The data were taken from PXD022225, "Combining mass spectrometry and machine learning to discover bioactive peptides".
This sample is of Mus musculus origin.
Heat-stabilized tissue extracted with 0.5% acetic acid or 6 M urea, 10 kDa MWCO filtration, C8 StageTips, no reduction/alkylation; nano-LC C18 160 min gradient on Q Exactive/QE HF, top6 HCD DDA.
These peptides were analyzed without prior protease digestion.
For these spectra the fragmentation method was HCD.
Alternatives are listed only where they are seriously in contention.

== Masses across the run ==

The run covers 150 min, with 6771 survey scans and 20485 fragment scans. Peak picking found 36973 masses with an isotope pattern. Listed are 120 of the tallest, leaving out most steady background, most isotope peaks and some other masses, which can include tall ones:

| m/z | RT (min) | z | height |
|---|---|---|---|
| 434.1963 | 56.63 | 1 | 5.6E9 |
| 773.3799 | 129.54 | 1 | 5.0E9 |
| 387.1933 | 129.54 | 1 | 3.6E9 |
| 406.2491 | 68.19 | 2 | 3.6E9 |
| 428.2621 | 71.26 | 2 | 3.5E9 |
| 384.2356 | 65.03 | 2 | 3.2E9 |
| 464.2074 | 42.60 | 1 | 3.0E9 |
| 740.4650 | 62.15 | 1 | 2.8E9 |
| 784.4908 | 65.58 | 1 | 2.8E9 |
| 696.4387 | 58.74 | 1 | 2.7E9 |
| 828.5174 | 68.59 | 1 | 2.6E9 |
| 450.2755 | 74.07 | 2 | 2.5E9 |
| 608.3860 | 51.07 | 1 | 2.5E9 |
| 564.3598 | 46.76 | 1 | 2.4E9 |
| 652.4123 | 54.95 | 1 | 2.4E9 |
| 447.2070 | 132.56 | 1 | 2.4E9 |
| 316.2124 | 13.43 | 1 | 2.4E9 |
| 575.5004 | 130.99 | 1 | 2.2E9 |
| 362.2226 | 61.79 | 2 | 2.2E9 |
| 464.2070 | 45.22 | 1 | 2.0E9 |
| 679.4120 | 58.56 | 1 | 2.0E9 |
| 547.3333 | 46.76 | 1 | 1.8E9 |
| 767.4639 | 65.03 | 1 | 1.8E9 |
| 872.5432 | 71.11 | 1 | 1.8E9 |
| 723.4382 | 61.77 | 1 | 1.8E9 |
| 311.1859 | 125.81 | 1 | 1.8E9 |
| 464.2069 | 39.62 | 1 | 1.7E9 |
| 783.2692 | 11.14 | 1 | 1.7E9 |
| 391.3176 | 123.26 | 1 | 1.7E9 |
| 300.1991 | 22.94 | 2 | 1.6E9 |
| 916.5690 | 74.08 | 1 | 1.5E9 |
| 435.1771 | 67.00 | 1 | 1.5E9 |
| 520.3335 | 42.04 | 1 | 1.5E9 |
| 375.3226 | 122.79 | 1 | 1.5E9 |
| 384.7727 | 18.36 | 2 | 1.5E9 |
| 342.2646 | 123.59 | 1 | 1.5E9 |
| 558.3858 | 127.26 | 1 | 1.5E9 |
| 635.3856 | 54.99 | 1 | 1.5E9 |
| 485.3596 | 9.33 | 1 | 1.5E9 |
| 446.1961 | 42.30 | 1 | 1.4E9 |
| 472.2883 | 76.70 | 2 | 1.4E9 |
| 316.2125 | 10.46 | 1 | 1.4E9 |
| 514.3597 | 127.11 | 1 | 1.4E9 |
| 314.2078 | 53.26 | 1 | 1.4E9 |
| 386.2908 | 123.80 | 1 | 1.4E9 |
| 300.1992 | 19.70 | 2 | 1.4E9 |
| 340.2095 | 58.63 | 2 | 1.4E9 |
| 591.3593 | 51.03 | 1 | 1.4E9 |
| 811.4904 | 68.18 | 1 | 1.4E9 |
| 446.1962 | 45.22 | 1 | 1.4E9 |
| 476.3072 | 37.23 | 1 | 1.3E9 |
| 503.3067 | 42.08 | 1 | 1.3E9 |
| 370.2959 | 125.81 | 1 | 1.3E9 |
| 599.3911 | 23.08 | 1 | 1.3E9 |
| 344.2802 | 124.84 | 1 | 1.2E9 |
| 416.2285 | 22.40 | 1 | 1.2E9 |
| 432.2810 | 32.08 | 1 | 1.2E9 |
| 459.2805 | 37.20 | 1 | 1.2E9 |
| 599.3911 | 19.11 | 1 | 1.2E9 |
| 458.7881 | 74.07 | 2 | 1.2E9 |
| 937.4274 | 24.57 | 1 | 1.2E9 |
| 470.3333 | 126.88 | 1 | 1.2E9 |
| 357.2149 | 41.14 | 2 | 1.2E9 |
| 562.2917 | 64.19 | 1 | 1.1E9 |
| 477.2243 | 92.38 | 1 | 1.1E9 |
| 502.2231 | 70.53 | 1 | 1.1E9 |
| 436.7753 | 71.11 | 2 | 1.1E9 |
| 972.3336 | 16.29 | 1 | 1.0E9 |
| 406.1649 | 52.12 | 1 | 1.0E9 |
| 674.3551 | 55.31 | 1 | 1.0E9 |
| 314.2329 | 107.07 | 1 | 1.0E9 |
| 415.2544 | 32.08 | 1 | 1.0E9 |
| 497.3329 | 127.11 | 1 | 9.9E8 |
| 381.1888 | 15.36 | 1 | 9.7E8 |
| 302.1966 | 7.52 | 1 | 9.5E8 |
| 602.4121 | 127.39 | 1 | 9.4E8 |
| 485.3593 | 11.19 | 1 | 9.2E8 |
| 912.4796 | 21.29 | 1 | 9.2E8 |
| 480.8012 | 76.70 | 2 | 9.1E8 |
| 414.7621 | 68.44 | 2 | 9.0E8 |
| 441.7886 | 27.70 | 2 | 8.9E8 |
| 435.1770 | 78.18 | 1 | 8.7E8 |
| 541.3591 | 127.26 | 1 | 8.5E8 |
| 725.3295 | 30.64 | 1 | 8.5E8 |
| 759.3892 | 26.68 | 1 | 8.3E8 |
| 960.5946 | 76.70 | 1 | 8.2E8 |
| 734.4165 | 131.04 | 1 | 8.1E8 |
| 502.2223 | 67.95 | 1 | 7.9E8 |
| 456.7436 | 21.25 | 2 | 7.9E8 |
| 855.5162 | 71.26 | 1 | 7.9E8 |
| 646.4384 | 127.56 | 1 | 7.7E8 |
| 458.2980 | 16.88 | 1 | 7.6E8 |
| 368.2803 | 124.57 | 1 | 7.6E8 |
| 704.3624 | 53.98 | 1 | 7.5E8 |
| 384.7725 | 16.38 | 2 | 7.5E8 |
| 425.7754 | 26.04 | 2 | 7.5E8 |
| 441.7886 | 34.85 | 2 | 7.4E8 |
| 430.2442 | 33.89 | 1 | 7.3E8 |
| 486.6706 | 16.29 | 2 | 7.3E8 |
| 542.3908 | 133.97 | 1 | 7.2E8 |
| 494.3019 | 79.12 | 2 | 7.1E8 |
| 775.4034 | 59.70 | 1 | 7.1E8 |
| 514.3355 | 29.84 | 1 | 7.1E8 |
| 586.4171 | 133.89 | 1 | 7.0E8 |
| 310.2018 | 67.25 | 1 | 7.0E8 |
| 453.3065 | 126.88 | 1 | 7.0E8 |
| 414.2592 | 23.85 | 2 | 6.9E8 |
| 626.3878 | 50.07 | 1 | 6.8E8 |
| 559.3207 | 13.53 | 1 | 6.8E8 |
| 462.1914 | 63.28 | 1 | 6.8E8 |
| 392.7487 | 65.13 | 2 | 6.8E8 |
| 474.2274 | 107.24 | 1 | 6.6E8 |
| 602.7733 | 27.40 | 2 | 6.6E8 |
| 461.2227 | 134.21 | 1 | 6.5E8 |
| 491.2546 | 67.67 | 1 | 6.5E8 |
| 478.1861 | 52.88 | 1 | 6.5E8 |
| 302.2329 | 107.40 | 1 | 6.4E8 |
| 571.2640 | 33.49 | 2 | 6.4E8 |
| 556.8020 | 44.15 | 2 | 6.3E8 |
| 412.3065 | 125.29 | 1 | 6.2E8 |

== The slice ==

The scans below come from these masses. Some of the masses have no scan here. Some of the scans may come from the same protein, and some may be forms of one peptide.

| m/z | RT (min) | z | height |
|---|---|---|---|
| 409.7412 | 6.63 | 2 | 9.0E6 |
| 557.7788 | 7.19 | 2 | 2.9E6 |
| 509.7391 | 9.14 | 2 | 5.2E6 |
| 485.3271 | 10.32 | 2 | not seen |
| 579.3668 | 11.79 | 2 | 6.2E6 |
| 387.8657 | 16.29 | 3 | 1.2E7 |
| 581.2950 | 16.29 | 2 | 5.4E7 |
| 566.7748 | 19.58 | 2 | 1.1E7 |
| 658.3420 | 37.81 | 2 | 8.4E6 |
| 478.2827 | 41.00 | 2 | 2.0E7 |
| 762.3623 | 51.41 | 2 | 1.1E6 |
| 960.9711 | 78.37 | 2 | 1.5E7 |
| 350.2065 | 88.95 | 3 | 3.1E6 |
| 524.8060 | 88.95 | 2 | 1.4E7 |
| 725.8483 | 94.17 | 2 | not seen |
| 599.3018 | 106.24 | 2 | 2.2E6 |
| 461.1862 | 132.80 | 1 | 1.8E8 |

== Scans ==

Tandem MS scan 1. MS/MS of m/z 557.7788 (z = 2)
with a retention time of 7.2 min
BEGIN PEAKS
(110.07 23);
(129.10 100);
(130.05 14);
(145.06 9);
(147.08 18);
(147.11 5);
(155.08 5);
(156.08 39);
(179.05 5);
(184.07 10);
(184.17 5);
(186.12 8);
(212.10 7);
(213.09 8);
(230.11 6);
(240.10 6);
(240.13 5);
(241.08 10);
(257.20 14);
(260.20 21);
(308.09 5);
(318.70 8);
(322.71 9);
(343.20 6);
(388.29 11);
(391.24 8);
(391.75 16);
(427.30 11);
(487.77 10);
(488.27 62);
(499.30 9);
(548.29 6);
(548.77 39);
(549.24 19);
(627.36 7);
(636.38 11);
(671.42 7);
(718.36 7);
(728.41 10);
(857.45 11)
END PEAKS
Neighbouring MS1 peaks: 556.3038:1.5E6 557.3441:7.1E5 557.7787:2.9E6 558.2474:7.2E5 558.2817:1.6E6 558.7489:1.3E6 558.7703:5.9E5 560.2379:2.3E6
Call: QEETQRPVQ
Match confidence: 0.99
From: EH domain-containing protein 3 (Ehd3, Q9QXY6)
Assigned peaks: 147.08 -> y1 | 343.20 -> y3 | 499.30 -> y4 | 627.36 -> y5 | 728.41 -> y6 | 857.45 -> y7 | 130.05 -> y1-NH3 | 240.10 -> b2-H2O | 241.08 -> b2-NH3 | 230.11 -> a2 | 548.77 -> parent-H2O²⁺

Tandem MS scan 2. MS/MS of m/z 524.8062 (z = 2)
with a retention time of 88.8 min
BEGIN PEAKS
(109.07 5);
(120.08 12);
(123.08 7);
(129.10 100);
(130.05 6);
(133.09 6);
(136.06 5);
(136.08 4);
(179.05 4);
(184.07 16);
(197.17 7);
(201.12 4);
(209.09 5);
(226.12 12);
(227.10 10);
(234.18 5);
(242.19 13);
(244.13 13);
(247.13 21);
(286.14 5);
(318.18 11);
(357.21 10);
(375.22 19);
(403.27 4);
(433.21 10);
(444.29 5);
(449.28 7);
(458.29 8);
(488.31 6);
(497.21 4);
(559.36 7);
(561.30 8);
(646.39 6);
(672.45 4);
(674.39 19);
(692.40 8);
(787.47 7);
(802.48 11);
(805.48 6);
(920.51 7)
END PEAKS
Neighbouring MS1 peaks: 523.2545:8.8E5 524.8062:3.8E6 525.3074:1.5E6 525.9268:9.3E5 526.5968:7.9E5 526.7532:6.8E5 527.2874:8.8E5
Call: KDIGFIKLD
Match confidence: 0.99
From: Small ribosomal subunit protein uS14 (Rps29, P62274)
Assigned peaks: 247.13 -> y2 | 375.22 -> y3 | 488.31 -> y4 | 692.40 -> y6 | 805.48 -> y7 | 920.51 -> y8 | 244.13 -> b2 | 357.21 -> b3 | 561.30 -> b5 | 674.39 -> b6 | 802.48 -> b7 | 458.29 -> b8²⁺ | 787.47 -> y7-H2O | 226.12 -> b2-H2O | 227.10 -> b2-NH3 | 449.28 -> b8-H2O²⁺ | 646.39 -> a6 | 242.19 -> internal IK | 286.14 -> internal DIG | 318.18 -> internal IGF | 433.21 -> internal DIGF | 120.08 -> Imm-F

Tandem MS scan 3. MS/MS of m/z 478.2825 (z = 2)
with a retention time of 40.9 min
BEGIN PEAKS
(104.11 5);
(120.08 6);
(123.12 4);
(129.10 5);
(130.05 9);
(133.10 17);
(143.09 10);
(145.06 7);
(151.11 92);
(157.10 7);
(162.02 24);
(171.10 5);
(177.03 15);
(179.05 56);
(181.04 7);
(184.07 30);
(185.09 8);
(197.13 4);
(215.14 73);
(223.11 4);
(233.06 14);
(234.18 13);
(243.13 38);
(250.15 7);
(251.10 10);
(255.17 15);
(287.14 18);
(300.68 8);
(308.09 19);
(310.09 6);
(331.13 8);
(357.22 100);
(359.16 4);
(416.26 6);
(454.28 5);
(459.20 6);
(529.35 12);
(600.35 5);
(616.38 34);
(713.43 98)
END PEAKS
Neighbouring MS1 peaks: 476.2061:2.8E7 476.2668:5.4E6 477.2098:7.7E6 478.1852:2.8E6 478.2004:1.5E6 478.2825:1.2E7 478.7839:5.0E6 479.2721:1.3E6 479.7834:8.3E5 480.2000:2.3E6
Call: IEPSLRQL
Match confidence: 0.90
From: Ubiquitin-ribosomal protein eL40 fusion protein (Uba52, P62984)
Assigned peaks: 416.26 -> y3 | 529.35 -> y4 | 616.38 -> y5 | 713.43 -> y6 | 357.22 -> y6²⁺ | 243.13 -> b2 | 215.14 -> a2 | 157.10 -> internal PS-CO | 185.09 -> internal PS | 454.28 -> internal PSLR

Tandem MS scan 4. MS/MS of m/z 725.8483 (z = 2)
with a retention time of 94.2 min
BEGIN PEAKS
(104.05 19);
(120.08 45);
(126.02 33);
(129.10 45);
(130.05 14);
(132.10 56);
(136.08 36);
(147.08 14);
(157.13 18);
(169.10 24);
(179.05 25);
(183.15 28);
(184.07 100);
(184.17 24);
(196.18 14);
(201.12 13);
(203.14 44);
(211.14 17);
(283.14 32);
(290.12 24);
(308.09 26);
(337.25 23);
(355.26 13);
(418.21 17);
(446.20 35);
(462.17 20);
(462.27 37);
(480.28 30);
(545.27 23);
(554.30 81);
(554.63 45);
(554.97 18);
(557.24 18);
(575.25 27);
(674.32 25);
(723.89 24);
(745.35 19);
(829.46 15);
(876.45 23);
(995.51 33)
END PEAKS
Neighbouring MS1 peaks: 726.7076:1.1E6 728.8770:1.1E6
Call: GDTGMLPANYVEAI
Match confidence: 0.90
From: LIM and SH3 domain protein 1 (Lasp1, Q61792)
Assigned peaks: 132.10 -> y1 | 203.14 -> y2 | 876.45 -> y8 | 462.17 -> b5 | 575.25 -> b6 | 557.24 -> b6-H2O | 283.14 -> internal PAN | 290.12 -> internal TGM | 446.20 -> internal PANY | 545.27 -> internal PANYV | 674.32 -> internal PANYVE | 104.05 -> Imm-M | 136.08 -> Imm-Y

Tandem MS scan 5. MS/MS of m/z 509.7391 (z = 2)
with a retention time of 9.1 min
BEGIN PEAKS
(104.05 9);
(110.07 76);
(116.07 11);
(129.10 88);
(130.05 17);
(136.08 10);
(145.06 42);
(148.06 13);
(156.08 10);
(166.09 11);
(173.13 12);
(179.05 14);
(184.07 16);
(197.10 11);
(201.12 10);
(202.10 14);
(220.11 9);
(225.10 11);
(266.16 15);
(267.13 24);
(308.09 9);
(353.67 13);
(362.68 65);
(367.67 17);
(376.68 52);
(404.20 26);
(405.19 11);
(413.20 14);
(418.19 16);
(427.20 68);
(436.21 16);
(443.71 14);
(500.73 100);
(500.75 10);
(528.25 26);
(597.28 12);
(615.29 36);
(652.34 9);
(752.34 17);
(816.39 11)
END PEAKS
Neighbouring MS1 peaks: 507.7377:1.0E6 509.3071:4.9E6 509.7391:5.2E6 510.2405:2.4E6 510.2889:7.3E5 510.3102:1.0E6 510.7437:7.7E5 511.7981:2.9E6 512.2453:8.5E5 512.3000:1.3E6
Call: none found

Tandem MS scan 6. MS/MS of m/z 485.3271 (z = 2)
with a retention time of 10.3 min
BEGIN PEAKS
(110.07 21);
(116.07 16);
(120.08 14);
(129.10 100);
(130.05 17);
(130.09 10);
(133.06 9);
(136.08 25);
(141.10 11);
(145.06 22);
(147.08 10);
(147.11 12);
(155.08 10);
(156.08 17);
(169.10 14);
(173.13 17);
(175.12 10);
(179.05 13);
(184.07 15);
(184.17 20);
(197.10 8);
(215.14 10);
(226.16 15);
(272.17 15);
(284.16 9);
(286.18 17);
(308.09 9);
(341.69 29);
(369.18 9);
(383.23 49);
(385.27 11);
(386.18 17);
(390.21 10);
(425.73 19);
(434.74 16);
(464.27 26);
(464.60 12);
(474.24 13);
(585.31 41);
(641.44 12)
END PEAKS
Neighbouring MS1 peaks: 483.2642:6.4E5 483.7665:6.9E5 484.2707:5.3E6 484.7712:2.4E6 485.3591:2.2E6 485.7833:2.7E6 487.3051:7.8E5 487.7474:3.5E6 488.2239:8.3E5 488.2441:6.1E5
Call: SLKVAPKVK
Match confidence: 0.90
From: Cytochrome b-c1 complex subunit 2, mitochondrial (Uqcrc2, Q9DB77)
Assigned peaks: 147.11 -> y1 | 641.44 -> y6 | 385.27 -> y7²⁺ | 129.10 -> y1-H2O | 130.09 -> y1-NH3 | 173.13 -> a2

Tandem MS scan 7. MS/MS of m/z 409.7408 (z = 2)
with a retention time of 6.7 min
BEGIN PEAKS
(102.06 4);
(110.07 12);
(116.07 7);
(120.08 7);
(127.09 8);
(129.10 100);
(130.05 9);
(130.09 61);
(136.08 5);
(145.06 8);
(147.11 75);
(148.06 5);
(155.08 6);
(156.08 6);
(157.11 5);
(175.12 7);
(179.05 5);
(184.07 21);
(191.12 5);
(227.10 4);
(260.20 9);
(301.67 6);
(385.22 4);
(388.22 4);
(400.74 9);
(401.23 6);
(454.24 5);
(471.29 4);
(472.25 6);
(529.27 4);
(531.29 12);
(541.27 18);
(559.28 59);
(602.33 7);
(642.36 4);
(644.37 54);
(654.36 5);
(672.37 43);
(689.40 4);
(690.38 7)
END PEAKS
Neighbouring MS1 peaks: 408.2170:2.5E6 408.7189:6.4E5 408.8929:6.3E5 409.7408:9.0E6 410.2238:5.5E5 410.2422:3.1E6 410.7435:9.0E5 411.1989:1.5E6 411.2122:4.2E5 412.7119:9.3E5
Call: REVSSLK
Match confidence: 0.65
Could also be: something else, probability 0.35
Assigned peaks: 147.11 -> y1 | 260.20 -> y2 | 385.22 -> b3 | 472.25 -> b4 | 559.28 -> b5 | 672.37 -> b6 | 129.10 -> y1-H2O | 130.09 -> y1-NH3 | 454.24 -> b4-H2O | 541.27 -> b5-H2O | 654.36 -> b6-H2O | 531.29 -> a5 | 644.37 -> a6 | 400.74 -> parent-H2O²⁺ | 401.23 -> parent-NH3²⁺ | 102.06 -> Imm-E

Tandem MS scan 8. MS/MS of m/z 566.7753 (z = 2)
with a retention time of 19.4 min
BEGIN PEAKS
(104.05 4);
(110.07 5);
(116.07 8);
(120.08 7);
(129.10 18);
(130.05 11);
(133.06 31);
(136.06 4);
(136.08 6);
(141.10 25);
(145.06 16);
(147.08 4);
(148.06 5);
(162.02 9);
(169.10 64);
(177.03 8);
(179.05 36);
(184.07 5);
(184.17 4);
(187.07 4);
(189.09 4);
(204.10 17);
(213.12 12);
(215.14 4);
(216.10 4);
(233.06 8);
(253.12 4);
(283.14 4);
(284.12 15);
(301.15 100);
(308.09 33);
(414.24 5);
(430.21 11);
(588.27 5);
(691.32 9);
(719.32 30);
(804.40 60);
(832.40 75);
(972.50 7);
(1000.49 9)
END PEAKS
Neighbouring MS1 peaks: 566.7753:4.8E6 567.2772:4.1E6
Call: RTGDTGMLPAN
Match confidence: 0.99
From: LIM and SH3 domain protein 1 (Lasp1, Q61792)
Assigned peaks: 133.06 -> y1 | 204.10 -> y2 | 301.15 -> y3 | 414.24 -> y4 | 430.21 -> b4 | 588.27 -> b6 | 719.32 -> b7 | 832.40 -> b8 | 1000.49 -> b10 | 187.07 -> y2-NH3 | 283.14 -> y3-H2O | 284.12 -> y3-NH3 | 691.32 -> a7 | 804.40 -> a8 | 972.50 -> a10 | 141.10 -> internal PA-CO | 169.10 -> internal PA | 104.05 -> Imm-M

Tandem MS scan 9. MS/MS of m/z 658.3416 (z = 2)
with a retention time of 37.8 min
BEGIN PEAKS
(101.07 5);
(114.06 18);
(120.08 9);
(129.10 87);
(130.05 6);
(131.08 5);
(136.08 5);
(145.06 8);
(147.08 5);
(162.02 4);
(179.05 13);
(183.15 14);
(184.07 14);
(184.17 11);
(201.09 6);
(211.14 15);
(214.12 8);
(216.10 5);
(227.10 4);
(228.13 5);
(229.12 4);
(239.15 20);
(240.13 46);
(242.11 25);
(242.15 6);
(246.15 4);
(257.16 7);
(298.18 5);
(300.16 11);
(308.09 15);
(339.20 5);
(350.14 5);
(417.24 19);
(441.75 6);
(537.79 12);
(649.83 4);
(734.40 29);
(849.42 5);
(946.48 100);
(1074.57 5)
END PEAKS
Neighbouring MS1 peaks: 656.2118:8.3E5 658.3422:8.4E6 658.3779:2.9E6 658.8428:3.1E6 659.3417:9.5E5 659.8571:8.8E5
Call: [Acetyl]-AQKPDGGAGLRGF
Match confidence: 0.90
From: Melanoma-associated antigen D1 (Maged1, Q9QYH6)
Assigned peaks: 734.40 -> y8 | 849.42 -> y9 | 946.48 -> y10 | 1074.57 -> y11 | 537.79 -> y11²⁺ | 114.06 -> b1 | 242.11 -> b2 | 214.12 -> a2 | 649.83 -> parent-NH3²⁺ | 242.15 -> internal AGL | 101.07 -> Imm-Q | 120.08 -> Imm-F

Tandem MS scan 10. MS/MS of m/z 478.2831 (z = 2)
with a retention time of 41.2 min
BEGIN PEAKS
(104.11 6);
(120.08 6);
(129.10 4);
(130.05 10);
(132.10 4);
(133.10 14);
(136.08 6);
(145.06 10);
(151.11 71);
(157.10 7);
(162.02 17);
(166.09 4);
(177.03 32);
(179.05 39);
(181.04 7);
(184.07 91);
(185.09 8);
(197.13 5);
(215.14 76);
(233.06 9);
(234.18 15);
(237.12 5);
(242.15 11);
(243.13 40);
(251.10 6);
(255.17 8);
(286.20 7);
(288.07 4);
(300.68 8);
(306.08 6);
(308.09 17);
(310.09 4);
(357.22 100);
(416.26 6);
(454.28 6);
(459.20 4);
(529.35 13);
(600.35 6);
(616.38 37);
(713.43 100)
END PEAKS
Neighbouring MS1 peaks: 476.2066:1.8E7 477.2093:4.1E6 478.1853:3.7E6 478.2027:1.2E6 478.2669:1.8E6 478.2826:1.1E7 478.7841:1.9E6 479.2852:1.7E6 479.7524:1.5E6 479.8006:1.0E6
Same precursor as scan 3 and at about the same time. Shared peaks include scan 3's b2, y3, y4, y5, y6 and y6²⁺.
Call: IEPSLRQL
Match confidence: 0.95
From: Ubiquitin-ribosomal protein eL40 fusion protein (Uba52, P62984)
Assigned peaks: 132.10 -> y1 | 416.26 -> y3 | 529.35 -> y4 | 616.38 -> y5 | 713.43 -> y6 | 357.22 -> y6²⁺ | 243.13 -> b2 | 242.15 -> y2-H2O | 215.14 -> a2 | 157.10 -> internal PS-CO | 185.09 -> internal PS | 454.28 -> internal PSLR

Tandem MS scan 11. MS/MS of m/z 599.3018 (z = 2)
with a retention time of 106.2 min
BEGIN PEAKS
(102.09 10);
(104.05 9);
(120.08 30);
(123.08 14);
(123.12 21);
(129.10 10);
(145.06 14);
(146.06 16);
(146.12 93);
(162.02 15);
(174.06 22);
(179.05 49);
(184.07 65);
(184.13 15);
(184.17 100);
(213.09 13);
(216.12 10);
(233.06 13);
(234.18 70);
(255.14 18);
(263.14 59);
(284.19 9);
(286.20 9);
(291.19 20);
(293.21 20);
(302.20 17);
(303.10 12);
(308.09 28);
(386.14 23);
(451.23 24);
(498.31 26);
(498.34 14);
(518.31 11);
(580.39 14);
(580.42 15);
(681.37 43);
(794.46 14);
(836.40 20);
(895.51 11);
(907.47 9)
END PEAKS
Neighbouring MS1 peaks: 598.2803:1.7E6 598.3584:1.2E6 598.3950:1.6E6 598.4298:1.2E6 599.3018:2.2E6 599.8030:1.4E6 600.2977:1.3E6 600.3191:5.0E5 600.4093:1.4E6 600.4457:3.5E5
Call: [Acetyl]-METLYRVPF
Match confidence: 0.99
From: Oligosaccharyltransferase complex subunit OSTC (Ostc, Q78XF5)
Assigned peaks: 263.14 -> y2 | 518.31 -> y4 | 681.37 -> y5 | 794.46 -> y6 | 895.51 -> y7 | 174.06 -> b1 | 303.10 -> b2 | 836.40 -> b6 | 386.14 -> b3-H2O | 146.06 -> a1 | 104.05 -> Imm-M | 120.08 -> Imm-F

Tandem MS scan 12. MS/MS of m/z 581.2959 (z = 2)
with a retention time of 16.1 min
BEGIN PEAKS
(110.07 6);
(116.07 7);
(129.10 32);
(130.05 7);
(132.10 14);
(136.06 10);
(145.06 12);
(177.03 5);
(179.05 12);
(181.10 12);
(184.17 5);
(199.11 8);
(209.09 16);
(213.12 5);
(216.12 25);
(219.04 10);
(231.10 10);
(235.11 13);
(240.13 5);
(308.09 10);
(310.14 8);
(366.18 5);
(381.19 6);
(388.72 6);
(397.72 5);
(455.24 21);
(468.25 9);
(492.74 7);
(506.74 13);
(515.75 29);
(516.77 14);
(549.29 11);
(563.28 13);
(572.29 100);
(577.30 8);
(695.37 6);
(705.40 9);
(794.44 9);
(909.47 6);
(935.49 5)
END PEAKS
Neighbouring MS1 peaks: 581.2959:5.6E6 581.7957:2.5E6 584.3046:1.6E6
Call: EPTEKKVDCI
Match confidence: 0.99
From: N(4)-(beta-N-acetylglucosaminyl)-L-asparaginase (Aga, Q64191)
Assigned peaks: 132.10 -> y1 | 235.11 -> y2 | 577.30 -> y5 | 705.40 -> y6 | 935.49 -> y8 | 468.25 -> y8²⁺ | 516.77 -> y9²⁺ | 515.75 -> b9²⁺ | 209.09 -> b2-H2O | 310.14 -> b3-H2O | 695.37 -> b6-H2O | 794.44 -> b7-H2O | 397.72 -> b7-H2O²⁺ | 909.47 -> b8-H2O | 455.24 -> b8-H2O²⁺ | 506.74 -> b9-H2O²⁺ | 199.11 -> a2 | 572.29 -> parent-H2O²⁺ | 219.04 -> internal DC | 231.10 -> internal TE

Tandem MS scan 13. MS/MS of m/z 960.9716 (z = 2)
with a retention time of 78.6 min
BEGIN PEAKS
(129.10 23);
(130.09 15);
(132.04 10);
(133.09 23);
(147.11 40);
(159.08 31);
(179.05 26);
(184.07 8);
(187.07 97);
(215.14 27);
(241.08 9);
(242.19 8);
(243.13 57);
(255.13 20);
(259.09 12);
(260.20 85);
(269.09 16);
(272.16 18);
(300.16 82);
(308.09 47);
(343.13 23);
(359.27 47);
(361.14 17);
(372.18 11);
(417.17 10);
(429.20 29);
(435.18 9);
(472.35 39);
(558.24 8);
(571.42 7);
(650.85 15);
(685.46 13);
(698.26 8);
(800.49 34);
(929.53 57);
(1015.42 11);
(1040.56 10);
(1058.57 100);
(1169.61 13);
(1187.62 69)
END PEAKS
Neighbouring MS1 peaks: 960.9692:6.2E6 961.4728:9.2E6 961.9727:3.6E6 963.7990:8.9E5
Call: unassigned

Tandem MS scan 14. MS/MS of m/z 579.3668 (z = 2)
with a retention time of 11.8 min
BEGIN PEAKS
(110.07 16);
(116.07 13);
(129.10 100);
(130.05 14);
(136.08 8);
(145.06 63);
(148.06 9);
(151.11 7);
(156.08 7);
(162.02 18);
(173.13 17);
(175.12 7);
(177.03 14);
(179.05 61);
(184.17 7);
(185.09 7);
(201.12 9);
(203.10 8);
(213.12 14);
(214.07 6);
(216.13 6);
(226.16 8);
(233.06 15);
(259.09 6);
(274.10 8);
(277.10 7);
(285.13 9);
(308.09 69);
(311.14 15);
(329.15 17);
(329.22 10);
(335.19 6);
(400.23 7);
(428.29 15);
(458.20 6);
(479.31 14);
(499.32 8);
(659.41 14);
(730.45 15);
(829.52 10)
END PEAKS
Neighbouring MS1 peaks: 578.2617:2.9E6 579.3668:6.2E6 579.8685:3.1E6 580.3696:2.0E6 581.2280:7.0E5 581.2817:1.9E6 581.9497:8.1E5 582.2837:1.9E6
Against scan 6, the neutral mass is about 188.08 Da heavier. Shifted by that mass, divided by the ion's charge: that scan's y1 to 335.19 (y3 here), y6 to 829.52 (y8 here), y7²⁺ to 479.31 (y9²⁺ here).
Call: SLKVAPKVKTS
Match confidence: 0.98
From: Cytochrome b-c1 complex subunit 2, mitochondrial (Uqcrc2, Q9DB77)
Assigned peaks: 335.19 -> y3 | 659.41 -> y6 | 730.45 -> y7 | 829.52 -> y8 | 479.31 -> y9²⁺ | 201.12 -> b2 | 329.22 -> b3 | 428.29 -> b4 | 499.32 -> b5 | 173.13 -> a2

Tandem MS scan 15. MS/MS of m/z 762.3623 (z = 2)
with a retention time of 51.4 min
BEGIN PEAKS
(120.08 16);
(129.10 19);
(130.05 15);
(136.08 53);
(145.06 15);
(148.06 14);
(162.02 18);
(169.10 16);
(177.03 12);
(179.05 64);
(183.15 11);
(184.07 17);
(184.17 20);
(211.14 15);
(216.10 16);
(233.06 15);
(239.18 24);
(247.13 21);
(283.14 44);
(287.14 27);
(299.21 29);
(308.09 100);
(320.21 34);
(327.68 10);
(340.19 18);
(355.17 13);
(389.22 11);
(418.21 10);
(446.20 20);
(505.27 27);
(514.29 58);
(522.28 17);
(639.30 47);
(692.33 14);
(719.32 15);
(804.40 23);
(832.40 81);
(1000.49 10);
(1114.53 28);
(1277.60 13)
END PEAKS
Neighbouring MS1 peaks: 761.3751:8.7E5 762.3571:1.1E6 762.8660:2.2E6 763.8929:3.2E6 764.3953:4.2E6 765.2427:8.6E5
Against scan 8, this peptide measures about 391.17 Da heavier. Shared peaks include that scan's b7, b8 and b10. Shifted by that mass: scan 8's y3 to 692.33 (y6 here).
Call: RTGDTGMLPANYVE
Match confidence: 0.90
From: LIM and SH3 domain protein 1 (Lasp1, Q61792)
Assigned peaks: 148.06 -> y1 | 247.13 -> y2 | 692.33 -> y6 | 719.32 -> b7 | 832.40 -> b8 | 1000.49 -> b10 | 1114.53 -> b11 | 1277.60 -> b12 | 639.30 -> b12²⁺ | 130.05 -> y1-H2O | 804.40 -> a8 | 283.14 -> internal PAN | 446.20 -> internal PANY | 136.08 -> Imm-Y

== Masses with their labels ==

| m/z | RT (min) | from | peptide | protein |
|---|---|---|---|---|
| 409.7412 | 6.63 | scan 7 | REVSSLK (uncertain) | - |
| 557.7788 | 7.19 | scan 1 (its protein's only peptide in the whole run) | QEETQRPVQ | Ehd3 (rests on one peptide) |
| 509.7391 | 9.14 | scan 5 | unlabelled | - |
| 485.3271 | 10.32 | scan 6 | SLKVAPKVK | Uqcrc2 |
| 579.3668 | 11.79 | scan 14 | SLKVAPKVKTS | Uqcrc2 |
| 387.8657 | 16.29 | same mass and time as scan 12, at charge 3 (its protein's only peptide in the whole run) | EPTEKKVDCI | Aga (rests on one peptide) |
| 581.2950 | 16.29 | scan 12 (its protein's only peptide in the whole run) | EPTEKKVDCI | Aga (rests on one peptide) |
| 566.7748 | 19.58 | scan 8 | RTGDTGMLPAN | Lasp1 |
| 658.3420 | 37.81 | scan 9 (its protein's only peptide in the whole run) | [Acetyl]-AQKPDGGAGLRGF | Maged1 (rests on one peptide) |
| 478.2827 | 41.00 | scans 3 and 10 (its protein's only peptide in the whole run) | IEPSLRQL | Uba52 (rests on one peptide) |
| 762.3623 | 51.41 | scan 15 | RTGDTGMLPANYVE | Lasp1 |
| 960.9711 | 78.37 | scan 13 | unlabelled | - |
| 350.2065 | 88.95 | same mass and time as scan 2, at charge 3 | KDIGFIKLD | Rps29 |
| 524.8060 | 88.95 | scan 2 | KDIGFIKLD | Rps29 |
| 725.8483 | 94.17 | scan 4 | GDTGMLPANYVEAI | Lasp1 |
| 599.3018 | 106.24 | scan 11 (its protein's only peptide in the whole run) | [Acetyl]-METLYRVPF | Ostc (rests on one peptide) |
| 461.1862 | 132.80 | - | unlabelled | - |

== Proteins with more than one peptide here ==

- Scans 4, 8 and 15: 3 peptides of LIM and SH3 domain protein 1 (Lasp1, Q61792). These scans cover residues 248-263 of its 263 residues.
- Scans 6 and 14: 2 peptides of Cytochrome b-c1 complex subunit 2, mitochondrial (Uqcrc2, Q9DB77). These scans cover residues 15-25 of its 453 residues.